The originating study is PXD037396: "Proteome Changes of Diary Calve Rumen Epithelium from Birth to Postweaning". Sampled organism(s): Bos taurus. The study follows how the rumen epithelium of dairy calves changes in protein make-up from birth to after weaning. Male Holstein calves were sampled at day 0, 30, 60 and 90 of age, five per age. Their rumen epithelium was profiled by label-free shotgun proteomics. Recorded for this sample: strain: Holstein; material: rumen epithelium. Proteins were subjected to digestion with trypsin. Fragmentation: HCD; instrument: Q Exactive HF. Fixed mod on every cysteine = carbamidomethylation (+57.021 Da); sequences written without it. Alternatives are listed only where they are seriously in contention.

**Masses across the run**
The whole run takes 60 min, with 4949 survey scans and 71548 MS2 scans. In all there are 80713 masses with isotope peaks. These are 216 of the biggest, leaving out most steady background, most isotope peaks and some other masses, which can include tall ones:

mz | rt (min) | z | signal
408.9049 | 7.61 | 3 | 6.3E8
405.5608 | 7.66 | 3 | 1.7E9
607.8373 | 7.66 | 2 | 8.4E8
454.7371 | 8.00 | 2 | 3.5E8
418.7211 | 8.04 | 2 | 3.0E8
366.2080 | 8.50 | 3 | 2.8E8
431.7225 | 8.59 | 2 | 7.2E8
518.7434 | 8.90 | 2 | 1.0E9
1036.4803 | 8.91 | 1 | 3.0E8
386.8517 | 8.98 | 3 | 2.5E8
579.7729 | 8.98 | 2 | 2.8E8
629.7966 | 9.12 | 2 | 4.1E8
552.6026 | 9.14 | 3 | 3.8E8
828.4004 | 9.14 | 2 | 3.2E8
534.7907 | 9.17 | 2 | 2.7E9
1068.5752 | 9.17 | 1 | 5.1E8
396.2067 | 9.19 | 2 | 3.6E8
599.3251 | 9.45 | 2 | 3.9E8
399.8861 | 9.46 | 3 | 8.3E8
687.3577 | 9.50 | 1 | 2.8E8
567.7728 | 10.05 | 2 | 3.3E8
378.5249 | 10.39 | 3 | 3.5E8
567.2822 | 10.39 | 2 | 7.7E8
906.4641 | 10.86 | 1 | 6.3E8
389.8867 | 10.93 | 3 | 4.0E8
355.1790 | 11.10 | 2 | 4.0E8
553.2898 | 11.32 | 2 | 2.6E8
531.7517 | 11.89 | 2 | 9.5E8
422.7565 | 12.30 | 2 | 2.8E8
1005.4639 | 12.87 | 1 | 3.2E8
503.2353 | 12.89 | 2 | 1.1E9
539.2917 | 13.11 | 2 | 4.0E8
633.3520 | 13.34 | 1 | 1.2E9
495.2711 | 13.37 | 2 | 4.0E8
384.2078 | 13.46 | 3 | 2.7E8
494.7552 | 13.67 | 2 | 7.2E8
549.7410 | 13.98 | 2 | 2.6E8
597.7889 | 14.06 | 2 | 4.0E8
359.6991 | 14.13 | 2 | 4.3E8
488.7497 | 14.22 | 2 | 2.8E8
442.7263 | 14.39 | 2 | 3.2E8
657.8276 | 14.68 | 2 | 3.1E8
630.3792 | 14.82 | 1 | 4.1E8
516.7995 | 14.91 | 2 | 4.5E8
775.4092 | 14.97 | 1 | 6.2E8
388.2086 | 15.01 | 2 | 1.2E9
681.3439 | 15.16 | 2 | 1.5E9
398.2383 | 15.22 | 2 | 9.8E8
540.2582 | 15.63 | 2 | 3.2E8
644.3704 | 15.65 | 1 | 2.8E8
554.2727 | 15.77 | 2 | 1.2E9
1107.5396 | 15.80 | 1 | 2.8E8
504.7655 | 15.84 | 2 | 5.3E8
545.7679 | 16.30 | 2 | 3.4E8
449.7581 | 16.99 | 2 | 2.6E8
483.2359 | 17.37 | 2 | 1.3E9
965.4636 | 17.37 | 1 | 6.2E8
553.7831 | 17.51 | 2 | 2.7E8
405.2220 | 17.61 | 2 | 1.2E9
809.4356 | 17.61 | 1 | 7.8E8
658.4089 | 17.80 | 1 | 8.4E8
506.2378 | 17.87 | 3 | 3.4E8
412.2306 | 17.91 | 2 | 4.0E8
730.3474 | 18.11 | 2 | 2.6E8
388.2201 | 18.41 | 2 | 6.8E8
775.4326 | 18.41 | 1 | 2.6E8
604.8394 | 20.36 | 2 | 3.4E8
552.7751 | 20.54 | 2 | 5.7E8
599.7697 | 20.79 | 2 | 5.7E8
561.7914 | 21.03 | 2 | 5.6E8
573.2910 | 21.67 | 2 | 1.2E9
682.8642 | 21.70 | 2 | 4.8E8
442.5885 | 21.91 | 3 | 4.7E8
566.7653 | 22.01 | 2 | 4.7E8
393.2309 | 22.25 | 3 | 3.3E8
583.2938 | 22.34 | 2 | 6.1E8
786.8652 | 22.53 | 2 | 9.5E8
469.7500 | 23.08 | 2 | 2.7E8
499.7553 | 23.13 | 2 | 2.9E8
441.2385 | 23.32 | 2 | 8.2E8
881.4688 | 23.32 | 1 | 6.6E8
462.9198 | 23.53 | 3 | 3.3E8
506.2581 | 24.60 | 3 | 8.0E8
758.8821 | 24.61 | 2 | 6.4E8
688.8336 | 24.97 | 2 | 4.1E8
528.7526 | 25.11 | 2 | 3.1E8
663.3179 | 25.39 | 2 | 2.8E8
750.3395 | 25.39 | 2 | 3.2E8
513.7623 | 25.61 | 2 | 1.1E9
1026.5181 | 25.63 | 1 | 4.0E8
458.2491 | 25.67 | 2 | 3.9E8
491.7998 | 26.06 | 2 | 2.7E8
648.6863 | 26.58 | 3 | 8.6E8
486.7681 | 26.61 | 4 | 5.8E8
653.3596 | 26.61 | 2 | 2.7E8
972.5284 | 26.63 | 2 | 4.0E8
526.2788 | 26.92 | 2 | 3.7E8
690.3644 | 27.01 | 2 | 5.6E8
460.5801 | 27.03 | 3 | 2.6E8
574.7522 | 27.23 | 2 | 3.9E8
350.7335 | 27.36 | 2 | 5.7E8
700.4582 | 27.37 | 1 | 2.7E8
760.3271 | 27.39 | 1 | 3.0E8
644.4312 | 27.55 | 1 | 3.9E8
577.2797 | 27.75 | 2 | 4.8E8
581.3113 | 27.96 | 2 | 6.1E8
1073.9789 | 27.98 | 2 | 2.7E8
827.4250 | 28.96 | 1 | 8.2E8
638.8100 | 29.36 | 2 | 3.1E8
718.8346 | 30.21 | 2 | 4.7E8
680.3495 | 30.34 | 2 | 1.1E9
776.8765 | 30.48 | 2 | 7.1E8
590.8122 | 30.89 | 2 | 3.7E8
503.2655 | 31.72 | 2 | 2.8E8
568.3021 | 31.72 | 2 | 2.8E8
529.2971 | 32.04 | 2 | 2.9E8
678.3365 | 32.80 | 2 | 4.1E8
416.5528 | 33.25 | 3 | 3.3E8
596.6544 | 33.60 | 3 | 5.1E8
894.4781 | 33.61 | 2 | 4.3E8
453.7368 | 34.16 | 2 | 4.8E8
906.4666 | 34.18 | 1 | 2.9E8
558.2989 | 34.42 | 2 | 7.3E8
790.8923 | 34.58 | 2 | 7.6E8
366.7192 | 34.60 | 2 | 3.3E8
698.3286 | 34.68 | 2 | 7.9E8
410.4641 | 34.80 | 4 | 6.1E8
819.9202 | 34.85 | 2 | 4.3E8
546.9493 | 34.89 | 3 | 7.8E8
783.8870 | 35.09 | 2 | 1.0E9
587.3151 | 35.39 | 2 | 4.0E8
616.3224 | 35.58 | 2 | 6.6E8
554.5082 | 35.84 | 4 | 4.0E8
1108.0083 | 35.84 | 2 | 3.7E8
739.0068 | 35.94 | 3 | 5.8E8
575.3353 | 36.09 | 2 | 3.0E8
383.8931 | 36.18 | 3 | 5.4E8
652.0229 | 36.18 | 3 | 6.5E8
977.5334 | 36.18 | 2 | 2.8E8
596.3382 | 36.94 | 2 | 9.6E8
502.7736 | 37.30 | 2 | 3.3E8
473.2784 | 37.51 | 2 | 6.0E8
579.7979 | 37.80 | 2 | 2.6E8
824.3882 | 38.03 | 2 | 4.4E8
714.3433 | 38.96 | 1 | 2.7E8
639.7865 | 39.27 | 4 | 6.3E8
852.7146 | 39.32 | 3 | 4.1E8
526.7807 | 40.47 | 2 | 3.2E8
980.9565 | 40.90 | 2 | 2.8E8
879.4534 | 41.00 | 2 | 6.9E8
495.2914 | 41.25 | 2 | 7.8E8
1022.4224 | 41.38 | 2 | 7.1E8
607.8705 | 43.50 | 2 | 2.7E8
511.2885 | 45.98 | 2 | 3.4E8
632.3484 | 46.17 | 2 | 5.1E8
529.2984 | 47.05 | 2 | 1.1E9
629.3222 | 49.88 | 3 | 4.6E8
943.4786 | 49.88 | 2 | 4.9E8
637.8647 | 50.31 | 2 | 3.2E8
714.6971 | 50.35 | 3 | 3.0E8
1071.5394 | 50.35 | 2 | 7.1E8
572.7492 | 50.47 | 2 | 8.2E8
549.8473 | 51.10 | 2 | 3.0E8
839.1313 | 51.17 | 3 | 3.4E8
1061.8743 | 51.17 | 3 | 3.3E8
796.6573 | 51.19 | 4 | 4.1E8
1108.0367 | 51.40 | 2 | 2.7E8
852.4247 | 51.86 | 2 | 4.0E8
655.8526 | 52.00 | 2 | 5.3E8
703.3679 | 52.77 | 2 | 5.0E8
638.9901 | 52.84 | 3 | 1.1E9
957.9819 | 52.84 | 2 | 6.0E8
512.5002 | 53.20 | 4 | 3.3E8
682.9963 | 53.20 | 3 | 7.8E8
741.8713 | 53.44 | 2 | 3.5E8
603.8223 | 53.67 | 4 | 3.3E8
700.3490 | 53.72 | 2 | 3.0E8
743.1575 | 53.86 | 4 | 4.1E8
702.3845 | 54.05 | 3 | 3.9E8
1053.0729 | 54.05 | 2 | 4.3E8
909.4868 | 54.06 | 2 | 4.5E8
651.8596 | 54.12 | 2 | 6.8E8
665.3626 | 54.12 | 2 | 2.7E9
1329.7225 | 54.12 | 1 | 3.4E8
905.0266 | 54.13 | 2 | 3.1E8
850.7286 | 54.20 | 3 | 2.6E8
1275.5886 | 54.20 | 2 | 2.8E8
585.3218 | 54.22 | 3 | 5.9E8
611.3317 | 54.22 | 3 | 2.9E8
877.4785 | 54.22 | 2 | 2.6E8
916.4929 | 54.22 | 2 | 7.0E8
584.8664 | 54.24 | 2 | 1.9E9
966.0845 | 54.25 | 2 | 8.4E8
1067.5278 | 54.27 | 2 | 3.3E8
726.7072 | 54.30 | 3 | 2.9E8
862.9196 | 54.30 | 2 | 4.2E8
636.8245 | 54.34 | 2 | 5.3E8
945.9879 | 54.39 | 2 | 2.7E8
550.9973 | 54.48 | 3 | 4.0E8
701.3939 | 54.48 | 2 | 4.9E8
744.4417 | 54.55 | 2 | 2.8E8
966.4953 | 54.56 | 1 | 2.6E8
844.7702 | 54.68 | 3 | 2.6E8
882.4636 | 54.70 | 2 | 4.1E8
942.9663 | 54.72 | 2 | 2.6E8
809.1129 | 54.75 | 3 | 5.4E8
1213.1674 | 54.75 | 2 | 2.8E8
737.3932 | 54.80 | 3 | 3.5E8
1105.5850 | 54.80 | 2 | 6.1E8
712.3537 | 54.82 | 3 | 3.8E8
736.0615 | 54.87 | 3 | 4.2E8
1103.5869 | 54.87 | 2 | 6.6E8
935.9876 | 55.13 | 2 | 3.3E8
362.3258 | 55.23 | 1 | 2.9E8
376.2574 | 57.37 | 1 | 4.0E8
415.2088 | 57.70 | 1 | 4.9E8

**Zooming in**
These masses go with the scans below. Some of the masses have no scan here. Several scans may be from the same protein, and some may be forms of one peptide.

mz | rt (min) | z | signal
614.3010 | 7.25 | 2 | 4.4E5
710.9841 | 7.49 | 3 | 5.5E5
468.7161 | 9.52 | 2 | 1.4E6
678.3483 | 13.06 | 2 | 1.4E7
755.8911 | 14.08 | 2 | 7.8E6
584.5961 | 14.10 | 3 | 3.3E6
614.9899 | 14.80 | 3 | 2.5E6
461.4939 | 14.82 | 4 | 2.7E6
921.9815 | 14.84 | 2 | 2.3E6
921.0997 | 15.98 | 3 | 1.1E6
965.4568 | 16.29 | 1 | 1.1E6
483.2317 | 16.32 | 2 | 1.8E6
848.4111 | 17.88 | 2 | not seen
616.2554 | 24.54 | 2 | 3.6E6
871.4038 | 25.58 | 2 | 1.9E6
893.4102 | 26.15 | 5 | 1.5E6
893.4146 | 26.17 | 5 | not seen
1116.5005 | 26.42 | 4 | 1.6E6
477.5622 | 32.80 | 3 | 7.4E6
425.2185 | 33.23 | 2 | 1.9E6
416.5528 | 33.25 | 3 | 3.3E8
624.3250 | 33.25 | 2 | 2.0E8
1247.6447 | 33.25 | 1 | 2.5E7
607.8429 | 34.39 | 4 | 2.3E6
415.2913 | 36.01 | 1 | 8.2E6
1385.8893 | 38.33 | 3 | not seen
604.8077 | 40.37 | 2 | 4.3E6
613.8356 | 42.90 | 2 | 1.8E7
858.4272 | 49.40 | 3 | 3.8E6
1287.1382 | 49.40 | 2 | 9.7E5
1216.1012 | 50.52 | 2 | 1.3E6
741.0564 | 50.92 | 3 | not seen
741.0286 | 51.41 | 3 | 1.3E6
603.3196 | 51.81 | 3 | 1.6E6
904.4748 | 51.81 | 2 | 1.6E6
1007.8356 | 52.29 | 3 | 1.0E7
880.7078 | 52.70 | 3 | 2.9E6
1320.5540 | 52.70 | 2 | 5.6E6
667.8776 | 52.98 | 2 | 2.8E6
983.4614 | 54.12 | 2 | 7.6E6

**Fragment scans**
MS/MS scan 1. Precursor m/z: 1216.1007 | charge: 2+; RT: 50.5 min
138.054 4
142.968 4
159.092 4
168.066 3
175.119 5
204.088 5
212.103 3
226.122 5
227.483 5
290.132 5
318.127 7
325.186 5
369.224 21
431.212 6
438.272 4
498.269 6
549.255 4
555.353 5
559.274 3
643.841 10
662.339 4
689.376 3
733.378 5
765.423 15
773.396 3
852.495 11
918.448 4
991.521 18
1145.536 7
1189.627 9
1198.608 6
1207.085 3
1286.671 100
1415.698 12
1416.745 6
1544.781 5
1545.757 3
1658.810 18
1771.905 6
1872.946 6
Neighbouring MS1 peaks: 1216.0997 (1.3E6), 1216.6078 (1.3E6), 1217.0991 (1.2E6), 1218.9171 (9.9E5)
What each peak is:
m/z 175.12: y(1) +R
m/z 369.22: y(3) +PP
m/z 498.27: y(4) +E
m/z 765.42: y(7) +PAV
m/z 991.52: y(9) +PE
m/z 1189.63: y(11) +PT
m/z 1286.67: y(12) +P
m/z 643.84: y(12)^2
m/z 1415.70: y(13) +E
m/z 1544.78: y(14) +E
m/z 1658.81: y(15) +N
m/z 1771.91: y(16) +L
m/z 1872.95: y(17) +T
m/z 318.13: b(2) +WM
m/z 431.21: b(3) +L
m/z 559.27: b(4) +Q
m/z 773.40: b(6) +TL
m/z 1145.54: b(9) +NEE
m/z 290.13: a(2)
m/z 1207.09: parent-18^2
m/z 159.09: imm W
Top hit: WMLQTLNEEPPTPEPAVEPPR
Confidence in the match: confident
Competing matches: nothing close
Protein: Thioredoxin domain-containing protein 5 (TXNDC5, A0A3Q1LUG9)

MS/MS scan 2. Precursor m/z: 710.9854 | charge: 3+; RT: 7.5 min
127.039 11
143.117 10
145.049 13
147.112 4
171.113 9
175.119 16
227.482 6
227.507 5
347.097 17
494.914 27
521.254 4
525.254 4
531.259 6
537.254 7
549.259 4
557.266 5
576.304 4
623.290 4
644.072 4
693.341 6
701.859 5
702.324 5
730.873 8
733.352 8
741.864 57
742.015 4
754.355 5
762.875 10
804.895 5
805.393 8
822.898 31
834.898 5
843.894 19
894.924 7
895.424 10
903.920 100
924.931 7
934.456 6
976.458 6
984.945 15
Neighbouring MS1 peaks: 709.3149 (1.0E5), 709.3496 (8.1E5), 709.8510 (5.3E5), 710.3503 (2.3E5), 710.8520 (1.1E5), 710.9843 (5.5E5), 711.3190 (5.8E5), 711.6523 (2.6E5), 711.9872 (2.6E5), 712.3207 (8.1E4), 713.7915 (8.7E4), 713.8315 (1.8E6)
What each peak is: none made
Top hit: unknown

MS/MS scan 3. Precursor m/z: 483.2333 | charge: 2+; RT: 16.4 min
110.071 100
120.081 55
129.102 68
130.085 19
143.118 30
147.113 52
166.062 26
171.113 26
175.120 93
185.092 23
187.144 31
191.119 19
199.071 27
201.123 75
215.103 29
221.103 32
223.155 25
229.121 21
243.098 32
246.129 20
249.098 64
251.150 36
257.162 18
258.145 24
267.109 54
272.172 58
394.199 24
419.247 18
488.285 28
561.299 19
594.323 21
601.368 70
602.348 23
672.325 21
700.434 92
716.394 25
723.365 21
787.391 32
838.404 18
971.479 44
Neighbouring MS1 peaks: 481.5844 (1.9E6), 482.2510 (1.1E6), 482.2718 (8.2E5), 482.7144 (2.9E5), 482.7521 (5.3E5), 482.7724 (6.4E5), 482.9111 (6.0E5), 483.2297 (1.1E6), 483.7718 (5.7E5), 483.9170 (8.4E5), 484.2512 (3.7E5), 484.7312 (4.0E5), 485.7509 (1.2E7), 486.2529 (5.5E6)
What each peak is:
m/z 147.11: y(1) +K
m/z 594.32: y(5)
m/z 723.37: y(6) +E
m/z 838.40: y(7) +D
m/z 243.10: b(2) +(+26)-TD
m/z 129.10: y(1)-18
m/z 130.09: y(1)-17
m/z 257.16: y(2)-18
m/z 258.15: y(2)-17
m/z 215.10: a(2)
m/z 120.08: imm F
Top hit: (+26)-TDETAFQK
Confidence in the match: probable
Competing matches: nothing close
Protein: Protein S100-A4 (S100A4, P35466)

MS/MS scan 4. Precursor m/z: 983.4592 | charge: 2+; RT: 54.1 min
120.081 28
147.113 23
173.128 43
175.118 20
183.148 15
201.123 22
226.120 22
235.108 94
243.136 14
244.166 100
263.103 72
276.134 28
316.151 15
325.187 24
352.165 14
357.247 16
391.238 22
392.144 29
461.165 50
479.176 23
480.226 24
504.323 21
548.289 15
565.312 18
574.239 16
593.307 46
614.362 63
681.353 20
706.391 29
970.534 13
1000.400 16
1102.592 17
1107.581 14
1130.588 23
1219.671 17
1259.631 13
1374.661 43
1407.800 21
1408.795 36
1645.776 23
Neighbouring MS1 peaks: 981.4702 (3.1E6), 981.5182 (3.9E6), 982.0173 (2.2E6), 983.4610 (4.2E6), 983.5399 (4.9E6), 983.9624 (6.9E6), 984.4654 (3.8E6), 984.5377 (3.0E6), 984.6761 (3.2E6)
What each peak is:
m/z 147.11: y(1) +K
m/z 244.17: y(2) +P
m/z 357.25: y(3) +I
m/z 1130.59: y(10)
m/z 1259.63: y(11) +E
m/z 1374.66: y(12) +D
m/z 263.10: b(2) +DF
m/z 392.14: b(3) +E
m/z 479.18: b(4) +S
m/z 461.17: b(4)-18
m/z 235.11: a(2)
m/z 173.13: SI-28 internal
m/z 201.12: SI internal
m/z 316.15: SID internal
m/z 120.08: imm F
Top hit: DFESIDESEDIESLIPK
Confidence in the match: confident
Competing matches: nothing close
Protein: POF1B actin binding protein (POF1B, A0A3Q1M9P6)

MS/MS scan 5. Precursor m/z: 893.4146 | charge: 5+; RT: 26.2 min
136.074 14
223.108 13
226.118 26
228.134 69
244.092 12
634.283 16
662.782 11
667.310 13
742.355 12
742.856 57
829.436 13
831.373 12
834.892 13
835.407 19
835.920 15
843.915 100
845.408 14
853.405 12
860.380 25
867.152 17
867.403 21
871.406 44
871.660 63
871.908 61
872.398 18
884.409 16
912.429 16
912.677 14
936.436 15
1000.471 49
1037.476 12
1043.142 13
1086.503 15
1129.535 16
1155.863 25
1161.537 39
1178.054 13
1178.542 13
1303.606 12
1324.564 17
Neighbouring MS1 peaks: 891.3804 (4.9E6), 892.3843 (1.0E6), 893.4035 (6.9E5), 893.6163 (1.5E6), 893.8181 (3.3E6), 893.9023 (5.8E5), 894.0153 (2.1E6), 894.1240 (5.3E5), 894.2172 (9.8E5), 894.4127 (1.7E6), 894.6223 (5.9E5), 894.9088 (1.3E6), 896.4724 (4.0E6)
What each peak is:
m/z 1324.56: y(11)
m/z 662.78: y(11)^2
m/z 831.37: y(14)^2 +IHS
m/z 1000.47: y(17)^2 +PQI
m/z 667.31: y(17)^3
m/z 1178.05: y(20)^2 +VQQ
m/z 1086.50: y(27)^3
m/z 1161.54: y(29)^3 +PQ
m/z 228.13: b(2) +LN
m/z 1178.54: b(29)^3
m/z 912.43: y(8)-18
m/z 136.07: imm Y
Top hit: LNMDQESYPQIQCNHHIVQQPQIIHSPHCEQSHSSQK
Confidence in the match: possible
Competing matches: nothing close
Protein: POF1B actin binding protein (POF1B, A0A3Q1M9P6), if the peptide is right

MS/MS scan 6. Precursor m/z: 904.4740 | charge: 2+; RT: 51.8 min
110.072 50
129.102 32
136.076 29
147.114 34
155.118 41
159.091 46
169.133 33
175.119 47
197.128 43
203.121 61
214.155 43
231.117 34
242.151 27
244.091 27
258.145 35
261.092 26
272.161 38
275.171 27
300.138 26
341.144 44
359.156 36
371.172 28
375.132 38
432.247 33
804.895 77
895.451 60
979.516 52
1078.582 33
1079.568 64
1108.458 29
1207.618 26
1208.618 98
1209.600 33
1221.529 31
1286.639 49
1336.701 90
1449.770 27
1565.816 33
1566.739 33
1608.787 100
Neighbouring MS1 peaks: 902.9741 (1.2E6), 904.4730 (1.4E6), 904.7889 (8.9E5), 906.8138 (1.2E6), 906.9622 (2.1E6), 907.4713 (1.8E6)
What each peak is:
m/z 175.12: y(1) +R
m/z 1079.57: y(9)
m/z 1208.62: y(10) +E
m/z 1336.70: y(11) +K
m/z 1449.77: y(12) +I
m/z 359.16: b(3) +ETQ
m/z 341.14: b(3)-18
m/z 258.15: ASV internal
m/z 272.16: LAS internal
m/z 136.08: imm Y
Top hit: ETQIKEYEELLASVR
Confidence in the match: probable
Competing matches: nothing close
Protein: POF1B actin binding protein (POF1B, A0A3Q1M9P6)

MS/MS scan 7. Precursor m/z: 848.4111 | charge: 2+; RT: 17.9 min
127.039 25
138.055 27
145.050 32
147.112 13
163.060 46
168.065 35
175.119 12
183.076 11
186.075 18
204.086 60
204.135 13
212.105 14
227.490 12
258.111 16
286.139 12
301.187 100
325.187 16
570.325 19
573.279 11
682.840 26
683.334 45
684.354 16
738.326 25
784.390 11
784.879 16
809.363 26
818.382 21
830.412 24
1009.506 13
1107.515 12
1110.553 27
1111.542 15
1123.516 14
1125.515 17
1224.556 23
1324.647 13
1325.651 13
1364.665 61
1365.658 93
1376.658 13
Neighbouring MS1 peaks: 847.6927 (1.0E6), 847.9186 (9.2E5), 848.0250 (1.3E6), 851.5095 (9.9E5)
What each peak is:
m/z 147.11: y(1) +K
m/z 738.33: y(7)
m/z 809.36: y(8) +A
m/z 1123.52: y(11) +SNL
m/z 1224.56: y(12) +T
m/z 573.28: b(6)
m/z 212.11: b(3)-18
m/z 325.19: b(4)-18
Top hit: AASLETSNLASSSNSEK
Confidence in the match: probable
Competing matches: nothing close
Protein: UBX domain-containing protein 4 (UBXN4, Q3ZBU9)

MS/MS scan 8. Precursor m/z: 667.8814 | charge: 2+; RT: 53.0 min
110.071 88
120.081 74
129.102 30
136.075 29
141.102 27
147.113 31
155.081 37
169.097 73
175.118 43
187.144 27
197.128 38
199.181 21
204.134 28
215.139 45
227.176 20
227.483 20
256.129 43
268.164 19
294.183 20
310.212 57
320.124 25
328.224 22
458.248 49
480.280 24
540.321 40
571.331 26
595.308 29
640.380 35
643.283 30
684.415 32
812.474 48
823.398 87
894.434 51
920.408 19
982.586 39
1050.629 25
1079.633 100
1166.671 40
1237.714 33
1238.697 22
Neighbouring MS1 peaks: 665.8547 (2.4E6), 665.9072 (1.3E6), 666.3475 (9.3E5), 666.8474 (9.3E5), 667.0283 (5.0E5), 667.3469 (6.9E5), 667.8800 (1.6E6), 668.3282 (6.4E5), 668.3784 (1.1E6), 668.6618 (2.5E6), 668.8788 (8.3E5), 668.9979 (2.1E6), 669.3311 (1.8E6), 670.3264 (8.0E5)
What each peak is:
m/z 175.12: y(1) +R
m/z 458.25: y(3) +PW
m/z 571.33: y(4) +L
m/z 684.42: y(5) +L
m/z 812.47: y(6) +Q
m/z 982.59: y(8) +GL
m/z 1079.63: y(9) +P
m/z 540.32: y(9)^2
m/z 1166.67: y(10) +S
m/z 1237.71: y(11) +A
m/z 169.10: b(2) +PA
m/z 256.13: b(3) +S
m/z 141.10: a(2)
m/z 268.16: PGL internal
Top hit: PASPGLQLLPWR
Confidence in the match: confident
Competing matches: nothing close
Protein: Protein phosphatase 1 regulatory subunit 13 like (PPP1R13L, F6RNH4)

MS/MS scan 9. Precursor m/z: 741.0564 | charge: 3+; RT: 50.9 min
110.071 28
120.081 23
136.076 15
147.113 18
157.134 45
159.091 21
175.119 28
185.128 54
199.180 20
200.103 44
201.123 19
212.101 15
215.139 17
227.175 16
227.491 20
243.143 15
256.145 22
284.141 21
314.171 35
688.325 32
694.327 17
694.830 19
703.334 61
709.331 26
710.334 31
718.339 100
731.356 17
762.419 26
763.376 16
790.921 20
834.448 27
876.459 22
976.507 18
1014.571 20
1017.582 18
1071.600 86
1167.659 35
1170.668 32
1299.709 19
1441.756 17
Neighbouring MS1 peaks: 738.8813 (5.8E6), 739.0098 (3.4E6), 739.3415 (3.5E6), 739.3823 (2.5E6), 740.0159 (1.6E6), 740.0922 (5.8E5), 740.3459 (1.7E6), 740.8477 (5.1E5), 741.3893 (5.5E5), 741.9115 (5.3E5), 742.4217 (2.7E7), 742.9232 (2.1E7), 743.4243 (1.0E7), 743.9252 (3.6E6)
What each peak is:
m/z 175.12: y(1) +R
m/z 1167.66: y(10)
m/z 762.42: y(14)^2
m/z 790.92: y(15)^2 +G
m/z 834.45: y(16)^2 +S
m/z 200.10: b(3) +AAG
m/z 212.10: GPG internal
m/z 110.07: imm H
m/z 120.08: imm F
m/z 159.09: imm W
Top hit: AAGAPWSGPGTTPHLQSIFLGR
Confidence in the match: probable
Competing matches: nothing close
Protein: ADP-ribosyl cyclase/cyclic ADP-ribose hydrolase (BST1, F1MLP3)

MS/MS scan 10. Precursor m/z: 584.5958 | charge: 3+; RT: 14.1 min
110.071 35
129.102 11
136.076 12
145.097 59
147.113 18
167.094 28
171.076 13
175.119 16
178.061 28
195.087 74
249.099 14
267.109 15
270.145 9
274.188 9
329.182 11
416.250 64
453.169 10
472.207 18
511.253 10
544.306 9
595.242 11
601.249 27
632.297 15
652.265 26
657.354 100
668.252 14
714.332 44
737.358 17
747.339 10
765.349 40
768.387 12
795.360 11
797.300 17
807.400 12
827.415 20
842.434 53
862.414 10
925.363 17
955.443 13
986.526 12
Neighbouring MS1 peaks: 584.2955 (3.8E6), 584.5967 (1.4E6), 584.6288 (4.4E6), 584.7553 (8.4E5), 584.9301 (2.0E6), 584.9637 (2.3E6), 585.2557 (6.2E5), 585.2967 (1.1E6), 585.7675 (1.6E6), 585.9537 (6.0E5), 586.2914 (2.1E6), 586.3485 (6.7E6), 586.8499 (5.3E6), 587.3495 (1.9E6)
What each peak is:
m/z 175.12: y(1) +R
m/z 472.21: y(3) +HC
m/z 601.25: y(4) +E
m/z 714.33: y(5) +L
m/z 827.42: y(6) +I
m/z 267.11: b(2) +HE
m/z 453.17: b(4) +GE
m/z 668.25: b(6) +SQ
m/z 797.30: b(7) +E
m/z 925.36: b(8) +Q
m/z 249.10: b(2)-18
m/z 110.07: imm H
Top hit: HEGESQEQILEHCR
Confidence in the match: confident
Competing matches: nothing close
Protein: Cysteine sulfinic acid decarboxylase (CSAD, A0AAA9T8U5)

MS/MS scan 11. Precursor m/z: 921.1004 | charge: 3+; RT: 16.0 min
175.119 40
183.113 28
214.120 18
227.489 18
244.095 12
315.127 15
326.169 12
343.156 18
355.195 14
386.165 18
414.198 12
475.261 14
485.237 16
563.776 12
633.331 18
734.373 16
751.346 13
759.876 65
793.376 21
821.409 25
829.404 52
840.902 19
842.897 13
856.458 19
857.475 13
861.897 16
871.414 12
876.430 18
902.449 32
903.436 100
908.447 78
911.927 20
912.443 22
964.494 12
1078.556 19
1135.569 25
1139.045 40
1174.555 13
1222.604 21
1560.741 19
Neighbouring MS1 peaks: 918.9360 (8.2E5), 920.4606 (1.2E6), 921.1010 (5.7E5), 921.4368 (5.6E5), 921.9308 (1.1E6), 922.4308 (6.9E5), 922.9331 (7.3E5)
What each peak is:
m/z 175.12: y(1) +R
m/z 475.26: y(4) +SVN
m/z 633.33: y(6) +SA
m/z 734.37: y(7) +T
m/z 821.41: y(8) +S
m/z 908.45: y(9) +S
m/z 1078.56: y(11) +GI
m/z 1135.57: y(12) +G
m/z 1222.60: y(13) +S
m/z 1139.05: y(23)^2
m/z 1174.56: y(24)^2 +A
m/z 214.12: b(2) +VN
m/z 343.16: b(3) +E
m/z 414.20: b(4) +A
m/z 485.24: b(5) +A
m/z 861.90: b(18)-18^2
m/z 315.13: NEA internal
m/z 355.20: PEK internal
m/z 386.17: NEAA internal
Top hit: VNEAAPEKPQDDSGTSGGISSTSASVNR
Confidence in the match: probable
Competing matches: nothing close
Protein: Ubiquitin protein ligase E3 component n-recognin 4 (UBR4, A0AAA9TU63)

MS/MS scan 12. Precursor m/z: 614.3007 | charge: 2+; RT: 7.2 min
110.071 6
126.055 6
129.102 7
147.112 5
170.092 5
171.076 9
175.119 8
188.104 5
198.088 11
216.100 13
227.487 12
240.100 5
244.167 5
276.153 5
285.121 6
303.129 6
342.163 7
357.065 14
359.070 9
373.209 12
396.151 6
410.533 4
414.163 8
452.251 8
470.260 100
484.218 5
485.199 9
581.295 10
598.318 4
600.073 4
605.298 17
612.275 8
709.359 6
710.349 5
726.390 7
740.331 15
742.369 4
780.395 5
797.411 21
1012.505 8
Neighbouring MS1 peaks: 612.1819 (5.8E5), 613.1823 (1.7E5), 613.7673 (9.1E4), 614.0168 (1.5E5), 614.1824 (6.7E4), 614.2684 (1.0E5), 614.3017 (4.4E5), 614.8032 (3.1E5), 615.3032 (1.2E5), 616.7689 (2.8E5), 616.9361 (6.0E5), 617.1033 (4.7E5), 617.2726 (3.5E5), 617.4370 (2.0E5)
What each peak is:
m/z 147.11: y(1) +K
m/z 276.15: y(2) +E
m/z 373.21: y(3) +P
m/z 470.26: y(4) +P
m/z 598.32: y(5) +Q
m/z 797.41: y(7) +AQ
m/z 1012.51: y(9) +SQ
m/z 216.10: b(2) +QS
m/z 303.13: b(3) +S
m/z 129.10: y(1)-18
m/z 452.25: y(4)-18
m/z 581.30: y(5)-17
m/z 709.36: y(6)-17
m/z 780.40: y(7)-17
m/z 198.09: b(2)-18
m/z 285.12: b(3)-18
m/z 414.16: b(4)-17
m/z 484.22: b(5)-18
m/z 485.20: b(5)-17
m/z 612.28: b(6)-18
m/z 740.33: b(7)-18
m/z 188.10: a(2)
m/z 605.30: parent-18^2
Top hit: QSSQAQQPPEK
Confidence in the match: confident
Competing matches: nothing close
Protein: POF1B actin binding protein (POF1B, A0A3Q1M9P6)

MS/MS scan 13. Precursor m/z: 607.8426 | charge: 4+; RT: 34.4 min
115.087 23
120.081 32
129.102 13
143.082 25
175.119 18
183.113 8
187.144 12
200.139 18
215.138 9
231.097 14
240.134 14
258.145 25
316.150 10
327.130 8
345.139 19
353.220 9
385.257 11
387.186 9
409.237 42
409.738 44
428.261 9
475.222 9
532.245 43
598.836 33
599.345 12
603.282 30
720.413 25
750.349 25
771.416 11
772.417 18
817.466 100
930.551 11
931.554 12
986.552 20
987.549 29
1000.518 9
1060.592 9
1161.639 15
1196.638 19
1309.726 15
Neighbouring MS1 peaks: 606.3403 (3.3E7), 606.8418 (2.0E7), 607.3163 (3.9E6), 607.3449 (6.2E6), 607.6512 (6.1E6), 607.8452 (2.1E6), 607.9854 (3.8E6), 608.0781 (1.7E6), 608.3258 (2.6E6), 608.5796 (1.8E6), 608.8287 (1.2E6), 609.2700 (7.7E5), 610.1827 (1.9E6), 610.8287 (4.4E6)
What each peak is: none made
Top hit: no peptide assigned
Seems to contain ions of: AASDIAMTELPPTHPIR, charge 3, m/z 607.32; its peaks: b(2) 143.08, y(1) 175.12, b(4) 345.14, y(3) 385.26, y(6) 720.41, y(7) 817.47, y(8) 930.55

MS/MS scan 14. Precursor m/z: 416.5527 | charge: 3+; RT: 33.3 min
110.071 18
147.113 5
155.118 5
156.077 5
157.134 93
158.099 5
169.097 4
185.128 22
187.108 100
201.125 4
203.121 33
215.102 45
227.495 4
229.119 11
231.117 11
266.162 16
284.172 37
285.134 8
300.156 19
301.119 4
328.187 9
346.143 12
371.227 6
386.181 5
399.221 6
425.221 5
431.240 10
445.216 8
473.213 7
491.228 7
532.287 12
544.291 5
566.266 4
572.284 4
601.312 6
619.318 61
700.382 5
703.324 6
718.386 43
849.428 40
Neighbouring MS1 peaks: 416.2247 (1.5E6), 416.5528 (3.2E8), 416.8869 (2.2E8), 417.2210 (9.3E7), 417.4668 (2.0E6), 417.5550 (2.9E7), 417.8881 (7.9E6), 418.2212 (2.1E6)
What each peak is:
m/z 147.11: y(1) +K
m/z 284.17: y(2) +H
m/z 431.24: y(3) +F
m/z 532.29: y(4) +T
m/z 619.32: y(5) +S
m/z 718.39: y(6) +V
m/z 849.43: y(7) +M
m/z 425.22: y(7)^2
m/z 185.13: b(2) +AL
m/z 300.16: b(3) +D
m/z 399.22: b(4) +V
m/z 266.16: y(2)-18
m/z 601.31: y(5)-18
m/z 700.38: y(6)-18
m/z 157.13: a(2)
m/z 371.23: a(4)
m/z 169.10: VS-18 internal
m/z 187.11: VS internal
m/z 203.12: VM-28 internal
m/z 215.10: DV internal
m/z 229.12: LD internal
m/z 231.12: VM internal
m/z 285.13: FH internal
m/z 328.19: LDV internal
m/z 346.14: DVM internal
m/z 386.18: TFH internal
m/z 473.21: STFH internal
m/z 110.07: imm H
Top hit: ALDVMVSTFHK
Confidence in the match: confident
Competing matches: nothing close
Protein: Protein S100-A4 (S100A4, P35466)

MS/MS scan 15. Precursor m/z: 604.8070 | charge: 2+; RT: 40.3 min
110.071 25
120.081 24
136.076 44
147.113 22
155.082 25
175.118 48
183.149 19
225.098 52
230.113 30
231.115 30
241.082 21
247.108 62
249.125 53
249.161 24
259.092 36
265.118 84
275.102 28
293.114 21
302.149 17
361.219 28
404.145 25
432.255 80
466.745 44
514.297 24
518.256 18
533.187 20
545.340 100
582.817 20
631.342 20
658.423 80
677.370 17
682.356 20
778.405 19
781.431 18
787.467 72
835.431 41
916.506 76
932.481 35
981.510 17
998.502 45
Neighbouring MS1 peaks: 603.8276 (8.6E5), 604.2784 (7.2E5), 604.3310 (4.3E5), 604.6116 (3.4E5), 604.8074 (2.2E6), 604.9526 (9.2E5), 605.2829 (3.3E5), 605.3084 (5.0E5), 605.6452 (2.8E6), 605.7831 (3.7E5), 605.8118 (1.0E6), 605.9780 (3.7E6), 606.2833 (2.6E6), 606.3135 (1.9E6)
What each peak is:
m/z 175.12: y(1) +R
m/z 361.22: y(3) +SV
m/z 432.26: y(4) +A
m/z 545.34: y(5) +L
m/z 658.42: y(6) +L
m/z 787.47: y(7) +E
m/z 916.51: y(8) +E
m/z 293.11: b(2) +EY
m/z 275.10: b(2)-18
m/z 404.15: b(3)-18
m/z 533.19: b(4)-18
m/z 265.12: a(2)
m/z 241.08: EE-18 internal
m/z 259.09: EE internal
m/z 136.08: imm Y
Top hit: EYEELLASVR
Confidence in the match: confident
Competing matches: nothing close
Protein: POF1B actin binding protein (POF1B, A0A3Q1M9P6)
Looks chimeric with: EFPGFLENQK, charge 2, m/z 604.80; its peaks: y(1) 147.11, y(4) 518.26, y(5) 631.34, y(6) 778.41, y(7) 835.43, y(8) 932.48

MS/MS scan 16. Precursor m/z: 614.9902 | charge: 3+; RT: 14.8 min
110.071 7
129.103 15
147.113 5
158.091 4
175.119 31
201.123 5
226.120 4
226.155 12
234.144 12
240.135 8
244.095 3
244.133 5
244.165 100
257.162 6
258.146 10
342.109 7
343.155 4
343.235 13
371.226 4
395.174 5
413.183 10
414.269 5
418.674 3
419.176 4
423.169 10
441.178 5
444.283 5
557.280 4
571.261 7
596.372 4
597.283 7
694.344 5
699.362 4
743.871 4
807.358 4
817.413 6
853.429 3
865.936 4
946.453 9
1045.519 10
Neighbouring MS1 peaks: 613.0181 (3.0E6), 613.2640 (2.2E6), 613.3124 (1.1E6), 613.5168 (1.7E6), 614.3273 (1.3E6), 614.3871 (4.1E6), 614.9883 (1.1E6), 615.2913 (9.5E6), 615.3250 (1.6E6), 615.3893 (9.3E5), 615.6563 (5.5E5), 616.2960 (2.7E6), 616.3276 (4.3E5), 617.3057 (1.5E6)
What each peak is:
m/z 147.11: y(1) +K
m/z 234.14: y(2) +S
m/z 817.41: y(7)
m/z 946.45: y(8) +E
m/z 1045.52: y(9) +V
m/z 694.34: y(12)^2 +NEV
m/z 743.87: y(13)^2 +V
m/z 699.36: b(6)
m/z 129.10: y(1)-18
m/z 201.12: a(2)
Top hit: IDKVNEVVETNRPDSK
Confidence in the match: confident
Competing matches: nothing close
Protein: 26S proteasome non-ATPase regulatory subunit 6 (PSMD6, Q3T0B2)

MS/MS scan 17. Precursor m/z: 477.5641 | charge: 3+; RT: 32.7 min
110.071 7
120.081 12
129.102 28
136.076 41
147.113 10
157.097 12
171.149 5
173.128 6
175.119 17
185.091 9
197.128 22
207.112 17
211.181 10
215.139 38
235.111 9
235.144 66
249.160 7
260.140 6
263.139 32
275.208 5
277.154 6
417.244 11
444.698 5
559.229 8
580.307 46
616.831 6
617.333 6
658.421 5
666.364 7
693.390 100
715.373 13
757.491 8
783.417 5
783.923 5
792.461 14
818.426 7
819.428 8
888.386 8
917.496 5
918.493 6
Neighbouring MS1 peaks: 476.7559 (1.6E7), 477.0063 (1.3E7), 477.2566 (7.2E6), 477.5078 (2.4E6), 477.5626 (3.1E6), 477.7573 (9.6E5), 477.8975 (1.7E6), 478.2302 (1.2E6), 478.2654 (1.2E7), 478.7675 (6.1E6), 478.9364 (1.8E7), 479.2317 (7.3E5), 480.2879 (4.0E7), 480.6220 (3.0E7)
What each peak is:
m/z 147.11: y(1) +K
m/z 559.23: y(4) +HCD
m/z 888.39: y(7) +SEL
m/z 444.70: y(7)^2
m/z 129.10: y(1)-18
m/z 260.14: a(3)
m/z 110.07: imm H
m/z 120.08: imm F
Top hit: GT(-h2o)FAALSELHCDK
Confidence in the match: unlikely
Competing matches: nothing close
Protein: Hemoglobin subunit beta (HBB, P02070) (or a close relative), if the peptide is right

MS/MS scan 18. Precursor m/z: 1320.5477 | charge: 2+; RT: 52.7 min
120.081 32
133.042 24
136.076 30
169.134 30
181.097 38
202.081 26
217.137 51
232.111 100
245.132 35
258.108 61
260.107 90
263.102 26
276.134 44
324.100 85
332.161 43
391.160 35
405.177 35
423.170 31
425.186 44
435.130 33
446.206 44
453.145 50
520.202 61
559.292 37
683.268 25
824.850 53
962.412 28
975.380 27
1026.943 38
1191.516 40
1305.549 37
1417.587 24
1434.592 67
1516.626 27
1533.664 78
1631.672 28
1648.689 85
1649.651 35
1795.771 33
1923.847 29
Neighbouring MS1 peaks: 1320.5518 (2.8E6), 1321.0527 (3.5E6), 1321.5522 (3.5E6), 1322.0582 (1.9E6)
What each peak is:
m/z 425.19: y(3) +CVF
m/z 245.13: b(2) +LM
m/z 332.16: b(3) +S
m/z 446.21: b(4) +N
m/z 559.29: b(5) +L
m/z 1191.52: b(10)
m/z 1305.55: b(11) +N
m/z 1434.59: b(12) +E
m/z 1533.66: b(13) +V
m/z 1648.69: b(14) +D
m/z 824.85: b(14)^2
m/z 1795.77: b(15) +F
m/z 1923.85: b(16) +Q
m/z 962.41: b(16)^2
m/z 1026.94: b(17)^2 +E
m/z 975.38: y(7)-17
m/z 1417.59: b(12)-17
m/z 1516.63: b(13)-17
m/z 1631.67: b(14)-17
m/z 217.14: a(2)
m/z 202.08: SN internal
m/z 232.11: CV-28 internal
m/z 258.11: QE internal
m/z 260.11: CV internal
m/z 263.10: DF internal
m/z 276.13: FQ internal
m/z 324.10: YC internal
m/z 391.16: DFQ internal
m/z 405.18: FQE internal
m/z 423.17: YCV internal
m/z 435.13: EYC-18 internal
m/z 453.15: EYC internal
m/z 520.20: DFQE internal
m/z 120.08: imm F
m/z 133.04: imm C(cam)
m/z 136.08: imm Y
Top hit: LMSNLDCNKDNEVDFQEYCVF
Confidence in the match: confident
Competing matches: nothing close
Protein: Protein S100-A4 (S100A4, P35466)

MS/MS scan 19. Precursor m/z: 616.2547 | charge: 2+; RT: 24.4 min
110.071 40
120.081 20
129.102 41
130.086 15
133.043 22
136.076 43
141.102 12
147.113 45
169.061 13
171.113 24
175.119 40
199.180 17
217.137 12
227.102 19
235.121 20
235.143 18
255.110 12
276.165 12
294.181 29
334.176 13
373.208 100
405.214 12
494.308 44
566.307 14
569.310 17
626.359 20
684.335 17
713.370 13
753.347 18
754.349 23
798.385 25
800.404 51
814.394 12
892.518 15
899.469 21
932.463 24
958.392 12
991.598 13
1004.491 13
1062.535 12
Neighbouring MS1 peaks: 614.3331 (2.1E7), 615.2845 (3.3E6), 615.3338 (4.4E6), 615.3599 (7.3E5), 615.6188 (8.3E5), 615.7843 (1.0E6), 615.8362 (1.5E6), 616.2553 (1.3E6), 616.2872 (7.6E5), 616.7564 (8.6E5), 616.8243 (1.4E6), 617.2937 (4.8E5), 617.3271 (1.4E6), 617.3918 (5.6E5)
What each peak is:
m/z 147.11: y(1) +K
m/z 294.18: y(2) +F
m/z 569.31: y(4) +FQ
m/z 684.34: y(5) +D
m/z 798.39: y(6) +N
m/z 129.10: y(1)-18
m/z 130.09: y(1)-17
m/z 405.21: y(3)-17
m/z 169.06: b(2)-18
m/z 120.08: imm F
m/z 133.04: imm C(cam)
Top hit: EGSCNDFQFK
Confidence in the match: confident
Competing matches: nothing close
Protein: POF1B actin binding protein (POF1B, A0A3Q1M9P6)

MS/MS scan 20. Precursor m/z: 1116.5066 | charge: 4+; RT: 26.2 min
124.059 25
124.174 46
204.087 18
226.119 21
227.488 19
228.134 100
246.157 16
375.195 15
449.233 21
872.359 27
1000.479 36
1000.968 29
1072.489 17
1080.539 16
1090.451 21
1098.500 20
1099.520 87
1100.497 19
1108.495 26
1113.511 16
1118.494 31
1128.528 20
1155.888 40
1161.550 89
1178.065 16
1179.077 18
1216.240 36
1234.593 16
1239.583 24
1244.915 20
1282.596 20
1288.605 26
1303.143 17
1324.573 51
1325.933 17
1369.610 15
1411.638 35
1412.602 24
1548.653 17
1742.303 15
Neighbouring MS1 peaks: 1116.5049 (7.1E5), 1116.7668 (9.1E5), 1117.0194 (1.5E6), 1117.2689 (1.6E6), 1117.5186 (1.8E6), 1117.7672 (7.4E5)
What each peak is:
m/z 449.23: y(4)
m/z 1090.45: y(9)
m/z 1324.57: y(11) +PH
m/z 1548.65: y(13) +HS
m/z 1000.48: y(17)^2
m/z 1128.53: y(19)^2 +QQ
m/z 1178.07: y(20)^2 +V
m/z 1234.59: y(21)^2 +I
m/z 1303.14: y(22)^2 +H
m/z 1161.55: y(29)^3
m/z 1244.92: y(31)^3 +SY
m/z 228.13: b(2) +LN
Top hit: LNMDQESYPQIQCNHHIVQQPQIIHSPHCEQSHSSQK
Confidence in the match: probable
Competing matches: nothing close
Protein: POF1B actin binding protein (POF1B, A0A3Q1M9P6)

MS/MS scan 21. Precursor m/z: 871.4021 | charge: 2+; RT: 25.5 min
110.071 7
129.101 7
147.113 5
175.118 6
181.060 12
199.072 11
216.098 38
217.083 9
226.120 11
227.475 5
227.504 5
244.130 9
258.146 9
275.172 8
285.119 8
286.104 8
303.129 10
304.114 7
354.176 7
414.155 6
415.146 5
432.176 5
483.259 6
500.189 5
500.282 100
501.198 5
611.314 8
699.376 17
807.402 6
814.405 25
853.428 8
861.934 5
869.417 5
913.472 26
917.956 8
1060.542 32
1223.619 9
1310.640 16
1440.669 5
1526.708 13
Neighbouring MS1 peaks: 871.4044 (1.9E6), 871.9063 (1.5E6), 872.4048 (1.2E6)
What each peak is: none made
Top hit: no reliable match

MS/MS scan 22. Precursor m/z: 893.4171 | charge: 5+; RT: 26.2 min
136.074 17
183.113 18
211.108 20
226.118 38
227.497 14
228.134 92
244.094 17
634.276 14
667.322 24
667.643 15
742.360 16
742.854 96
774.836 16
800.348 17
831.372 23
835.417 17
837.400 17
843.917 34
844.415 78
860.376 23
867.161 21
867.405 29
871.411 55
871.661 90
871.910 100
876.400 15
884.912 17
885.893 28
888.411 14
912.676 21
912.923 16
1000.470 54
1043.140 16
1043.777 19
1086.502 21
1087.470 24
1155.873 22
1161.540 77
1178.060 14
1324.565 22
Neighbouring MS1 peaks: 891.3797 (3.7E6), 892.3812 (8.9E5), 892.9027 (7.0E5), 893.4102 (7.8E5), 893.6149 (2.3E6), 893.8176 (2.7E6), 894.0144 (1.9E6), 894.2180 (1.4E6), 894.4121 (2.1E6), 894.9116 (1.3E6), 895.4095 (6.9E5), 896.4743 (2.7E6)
The same neutral mass as scan 20, at another charge and at about the same time. Recurring here: scan 20's b(2), y(11), y(17)^2, y(20)^2 and y(29)^3.
What each peak is:
m/z 1324.57: y(11)
m/z 774.84: y(13)^2 +HS
m/z 831.37: y(14)^2 +I
m/z 1000.47: y(17)^2 +PQI
m/z 667.32: y(17)^3
m/z 1178.06: y(20)^2 +VQQ
m/z 1086.50: y(27)^3
m/z 1161.54: y(29)^3 +PQ
m/z 228.13: b(2) +LN
m/z 211.11: b(2)-17
m/z 136.07: imm Y
Top hit: LNMDQESYPQIQCNHHIVQQPQIIHSPHCEQSHSSQK
Confidence in the match: possible
Competing matches: nothing close
Protein: POF1B actin binding protein (POF1B, A0A3Q1M9P6), if the peptide is right

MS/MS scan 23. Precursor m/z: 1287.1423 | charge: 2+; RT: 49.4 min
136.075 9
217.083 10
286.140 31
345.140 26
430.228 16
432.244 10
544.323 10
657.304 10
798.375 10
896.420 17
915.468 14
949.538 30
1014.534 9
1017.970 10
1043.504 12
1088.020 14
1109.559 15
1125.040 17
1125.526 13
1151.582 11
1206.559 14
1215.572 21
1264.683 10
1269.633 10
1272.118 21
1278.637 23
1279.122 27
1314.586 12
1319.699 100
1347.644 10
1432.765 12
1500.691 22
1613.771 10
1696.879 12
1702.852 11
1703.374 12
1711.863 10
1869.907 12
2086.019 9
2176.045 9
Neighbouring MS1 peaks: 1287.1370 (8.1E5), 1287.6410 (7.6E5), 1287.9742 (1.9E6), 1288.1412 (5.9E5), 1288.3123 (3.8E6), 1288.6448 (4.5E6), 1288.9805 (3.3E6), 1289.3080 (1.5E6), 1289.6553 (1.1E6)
What each peak is:
m/z 544.32: y(4)
m/z 915.47: y(8)
m/z 1014.53: y(9) +V
m/z 1151.58: y(10) +H
m/z 1264.68: y(11) +L
m/z 1711.86: y(15)
m/z 1869.91: y(17) +SA
m/z 1278.64: parent-17^2
m/z 136.08: imm Y
Top hit: QGLYELSAGNFELHVAQGDHFIK
Confidence in the match: probable
Competing matches: nothing close
Protein: Thioredoxin domain-containing protein 5 (TXNDC5, A0A3Q1LUG9)

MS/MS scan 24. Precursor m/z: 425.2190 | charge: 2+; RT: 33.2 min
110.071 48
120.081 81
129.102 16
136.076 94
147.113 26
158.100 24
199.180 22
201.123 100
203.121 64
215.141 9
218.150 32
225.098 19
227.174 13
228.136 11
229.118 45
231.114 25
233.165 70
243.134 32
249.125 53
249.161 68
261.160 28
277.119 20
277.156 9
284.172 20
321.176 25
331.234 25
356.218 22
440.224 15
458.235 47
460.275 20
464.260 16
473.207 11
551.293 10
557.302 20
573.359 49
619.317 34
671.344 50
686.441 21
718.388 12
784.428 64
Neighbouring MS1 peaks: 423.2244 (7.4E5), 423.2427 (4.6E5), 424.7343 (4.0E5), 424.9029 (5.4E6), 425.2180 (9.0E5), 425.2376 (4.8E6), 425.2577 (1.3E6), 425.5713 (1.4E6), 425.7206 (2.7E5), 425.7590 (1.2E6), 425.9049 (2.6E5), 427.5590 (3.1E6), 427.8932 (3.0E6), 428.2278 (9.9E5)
Compared with scan 14, this peptide measures about 398.21 Da lighter. The two peak together, so the shorter may have broken off the longer in the ion source. The peaks in common include that scan's y(1), y(2), y(5) and y(6).
What each peak is:
m/z 147.11: y(1) +K
m/z 284.17: y(2) +H
m/z 619.32: y(5) +STF
m/z 718.39: y(6) +V
m/z 231.11: b(2) +MV
m/z 129.10: y(1)-18
m/z 203.12: a(2)
m/z 110.07: imm H
m/z 120.08: imm F
Top hit: MVSTFHK
Confidence in the match: possible
Competing matches: EM(ox)LELAK (unlikely)
Protein: Protein S100-A4 (S100A4, P35466), if the peptide is right

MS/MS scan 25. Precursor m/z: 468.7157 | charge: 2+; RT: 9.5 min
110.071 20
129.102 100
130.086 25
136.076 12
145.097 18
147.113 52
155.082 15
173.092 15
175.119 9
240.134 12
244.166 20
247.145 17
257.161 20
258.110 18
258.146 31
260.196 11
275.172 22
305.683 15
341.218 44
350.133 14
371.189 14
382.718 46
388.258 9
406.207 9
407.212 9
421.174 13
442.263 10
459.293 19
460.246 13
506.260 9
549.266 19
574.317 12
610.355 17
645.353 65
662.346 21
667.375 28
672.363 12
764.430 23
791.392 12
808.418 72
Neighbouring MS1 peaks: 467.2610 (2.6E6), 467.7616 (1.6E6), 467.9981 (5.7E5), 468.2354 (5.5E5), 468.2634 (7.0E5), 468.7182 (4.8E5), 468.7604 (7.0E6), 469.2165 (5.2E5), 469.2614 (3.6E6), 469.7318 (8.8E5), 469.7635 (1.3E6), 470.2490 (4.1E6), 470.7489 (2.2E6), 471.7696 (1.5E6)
What each peak is:
m/z 147.11: y(1) +K
m/z 260.20: y(2) +I
m/z 129.10: y(1)-18
m/z 130.09: y(1)-17
m/z 110.07: imm H
m/z 136.08: imm Y
Top hit: ECHYSIK
Confidence in the match: likely
Competing matches: nothing close
Protein: Cysteine sulfinic acid decarboxylase (CSAD, A0AAA9T8U5), if the peptide is right

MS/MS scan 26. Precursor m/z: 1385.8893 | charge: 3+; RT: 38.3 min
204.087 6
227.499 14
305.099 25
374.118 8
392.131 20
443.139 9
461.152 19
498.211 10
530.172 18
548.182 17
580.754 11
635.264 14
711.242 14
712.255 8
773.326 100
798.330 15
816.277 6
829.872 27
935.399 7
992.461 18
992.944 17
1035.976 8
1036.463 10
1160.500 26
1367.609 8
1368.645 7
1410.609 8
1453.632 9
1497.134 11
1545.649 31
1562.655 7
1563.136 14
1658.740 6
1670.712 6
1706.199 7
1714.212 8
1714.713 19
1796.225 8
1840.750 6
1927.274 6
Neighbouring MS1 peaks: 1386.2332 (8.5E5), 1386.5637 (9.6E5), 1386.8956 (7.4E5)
What each peak is:
m/z 498.21: y(3) +CYR
m/z 635.26: y(4) +H
m/z 798.33: y(5) +Y
m/z 935.40: y(6) +H
m/z 1160.50: y(8) +PQ
m/z 580.75: y(8)^2
m/z 1545.65: y(11) +PCQ
m/z 773.33: y(11)^2
m/z 1658.74: y(12) +L
m/z 829.87: y(12)^2
m/z 992.46: y(15)^2 +PEV
m/z 1035.98: y(16)^2 +S
m/z 1453.63: y(24)^2
m/z 1497.13: y(25)^2 +S
m/z 1562.66: y(26)^2 +M
m/z 1670.71: y(28)^2 +SE
m/z 1714.21: y(29)^2 +S
m/z 305.10: b(2) +(ac)-MM
m/z 392.13: b(3) +S
m/z 816.28: b(7)
m/z 374.12: b(3)-18
m/z 461.15: b(4)-18
m/z 548.18: b(5)-18
m/z 711.24: b(6)-18
m/z 1714.71: y(29)^2 M+1
Top hit: (ac)-MMSSSYSSEMSSSSCGTQQSPEVLPCQPQHYHCYR
Confidence in the match: probable
Competing matches: nothing close
Protein: POF1B actin binding protein (POF1B, A0A3Q1M9P6)

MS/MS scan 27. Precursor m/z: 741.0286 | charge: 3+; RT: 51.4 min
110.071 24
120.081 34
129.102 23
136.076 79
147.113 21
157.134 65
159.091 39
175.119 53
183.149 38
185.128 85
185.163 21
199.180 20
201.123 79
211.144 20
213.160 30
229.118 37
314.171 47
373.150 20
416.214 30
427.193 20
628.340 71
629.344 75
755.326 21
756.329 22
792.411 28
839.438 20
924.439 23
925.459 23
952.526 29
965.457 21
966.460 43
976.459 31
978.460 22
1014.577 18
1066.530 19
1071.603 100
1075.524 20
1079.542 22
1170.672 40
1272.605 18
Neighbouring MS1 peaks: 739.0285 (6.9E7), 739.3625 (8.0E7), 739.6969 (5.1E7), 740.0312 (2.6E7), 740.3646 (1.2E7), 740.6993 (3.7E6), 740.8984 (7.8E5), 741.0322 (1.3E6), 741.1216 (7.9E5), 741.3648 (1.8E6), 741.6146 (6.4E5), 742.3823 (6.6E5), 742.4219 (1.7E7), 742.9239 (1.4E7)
What each peak is:
m/z 175.12: y(1) +R
m/z 966.46: y(9)
m/z 1079.54: y(10) +L
m/z 201.12: b(2) +SL
m/z 110.07: imm H
m/z 120.08: imm F
m/z 159.09: imm W
Top hit: SLFWENN(deam)HLLVTSFGENGR
Confidence in the match: unlikely
Competing matches: SLFWEN(deam)NHLLVTSFGENGR (unlikely); SLFWENNHLLVTSFGENGR at M+1 (unlikely)
Protein: ADP-ribosyl cyclase/cyclic ADP-ribose hydrolase (BST1, F1MLP3), if the peptide is right

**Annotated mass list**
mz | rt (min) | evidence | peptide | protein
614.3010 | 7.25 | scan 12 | QSSQAQQPPEK | POF1B
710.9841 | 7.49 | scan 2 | not assigned | -
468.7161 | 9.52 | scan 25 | ECHYSIK (uncertain) | CSAD, if the peptide is right
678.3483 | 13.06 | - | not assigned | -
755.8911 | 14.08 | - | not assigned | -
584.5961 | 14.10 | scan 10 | HEGESQEQILEHCR | CSAD
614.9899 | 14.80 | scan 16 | IDKVNEVVETNRPDSK | PSMD6
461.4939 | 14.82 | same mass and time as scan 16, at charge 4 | IDKVNEVVETNRPDSK | PSMD6
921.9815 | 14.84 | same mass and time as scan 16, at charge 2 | IDKVNEVVETNRPDSK | PSMD6
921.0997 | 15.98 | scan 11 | VNEAAPEKPQDDSGTSGGISSTSASVNR | UBR4
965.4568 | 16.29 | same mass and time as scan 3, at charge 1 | (+26)-TDETAFQK | S100A4
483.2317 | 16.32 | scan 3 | (+26)-TDETAFQK | S100A4
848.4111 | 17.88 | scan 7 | AASLETSNLASSSNSEK | UBXN4
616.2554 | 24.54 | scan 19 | EGSCNDFQFK | POF1B
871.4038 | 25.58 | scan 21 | not assigned | -
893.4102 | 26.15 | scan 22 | LNMDQESYPQIQCNHHIVQQPQIIHSPHCEQSHSSQK (uncertain) | POF1B, if the peptide is right
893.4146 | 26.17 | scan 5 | LNMDQESYPQIQCNHHIVQQPQIIHSPHCEQSHSSQK (uncertain) | POF1B, if the peptide is right
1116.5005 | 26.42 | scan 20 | LNMDQESYPQIQCNHHIVQQPQIIHSPHCEQSHSSQK | POF1B
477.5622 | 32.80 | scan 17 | GT(-h2o)FAALSELHCDK (only a guess) | HBB (or a close relative), if the peptide is right
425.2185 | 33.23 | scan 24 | MVSTFHK (uncertain) | S100A4, if the peptide is right
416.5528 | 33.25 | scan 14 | ALDVMVSTFHK | S100A4
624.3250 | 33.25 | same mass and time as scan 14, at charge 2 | ALDVMVSTFHK | S100A4
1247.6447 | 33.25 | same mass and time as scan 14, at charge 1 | ALDVMVSTFHK | S100A4
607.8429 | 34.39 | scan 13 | not assigned | -
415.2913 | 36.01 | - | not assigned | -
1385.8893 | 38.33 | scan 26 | (ac)-MMSSSYSSEMSSSSCGTQQSPEVLPCQPQHYHCYR | POF1B
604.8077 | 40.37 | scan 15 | EYEELLASVR | POF1B
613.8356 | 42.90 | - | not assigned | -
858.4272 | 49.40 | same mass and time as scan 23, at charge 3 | QGLYELSAGNFELHVAQGDHFIK | TXNDC5
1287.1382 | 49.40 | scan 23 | QGLYELSAGNFELHVAQGDHFIK | TXNDC5
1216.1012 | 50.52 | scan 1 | WMLQTLNEEPPTPEPAVEPPR | TXNDC5
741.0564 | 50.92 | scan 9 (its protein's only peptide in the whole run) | AAGAPWSGPGTTPHLQSIFLGR | BST1 (rests on one peptide)
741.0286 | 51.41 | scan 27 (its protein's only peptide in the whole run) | SLFWENN(deam)HLLVTSFGENGR (only a guess) | BST1, if the peptide is right (rests on one peptide)
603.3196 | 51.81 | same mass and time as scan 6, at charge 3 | ETQIKEYEELLASVR | POF1B
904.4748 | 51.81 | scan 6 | ETQIKEYEELLASVR | POF1B
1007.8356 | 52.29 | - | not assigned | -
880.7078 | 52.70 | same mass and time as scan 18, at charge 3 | LMSNLDCNKDNEVDFQEYCVF | S100A4
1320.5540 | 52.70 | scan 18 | LMSNLDCNKDNEVDFQEYCVF | S100A4
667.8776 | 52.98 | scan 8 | PASPGLQLLPWR | PPP1R13L
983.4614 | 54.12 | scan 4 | DFESIDESEDIESLIPK | POF1B

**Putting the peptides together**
- Scans 1 and 23: 2 peptides of Thioredoxin domain-containing protein 5 (TXNDC5, A0A3Q1LUG9). These scans cover residues 168-188 and 194-216 of its 437 residues.
- Scans 3, 14 and 18: 3 peptides of Protein S100-A4 (S100A4, P35466). These scans cover residues 8-18 and 50-78 of its 101 residues. Scan 24 may belong here too.
- Scans 4, 6, 12, 15, 19, 20 and 26: 7 peptides of POF1B actin binding protein (POF1B, A0A3Q1M9P6). These scans cover residues 1-46, 185-221, 297-313, 376-390 and 502-511 of its 598 residues. Scans 5 and 22 may belong here too.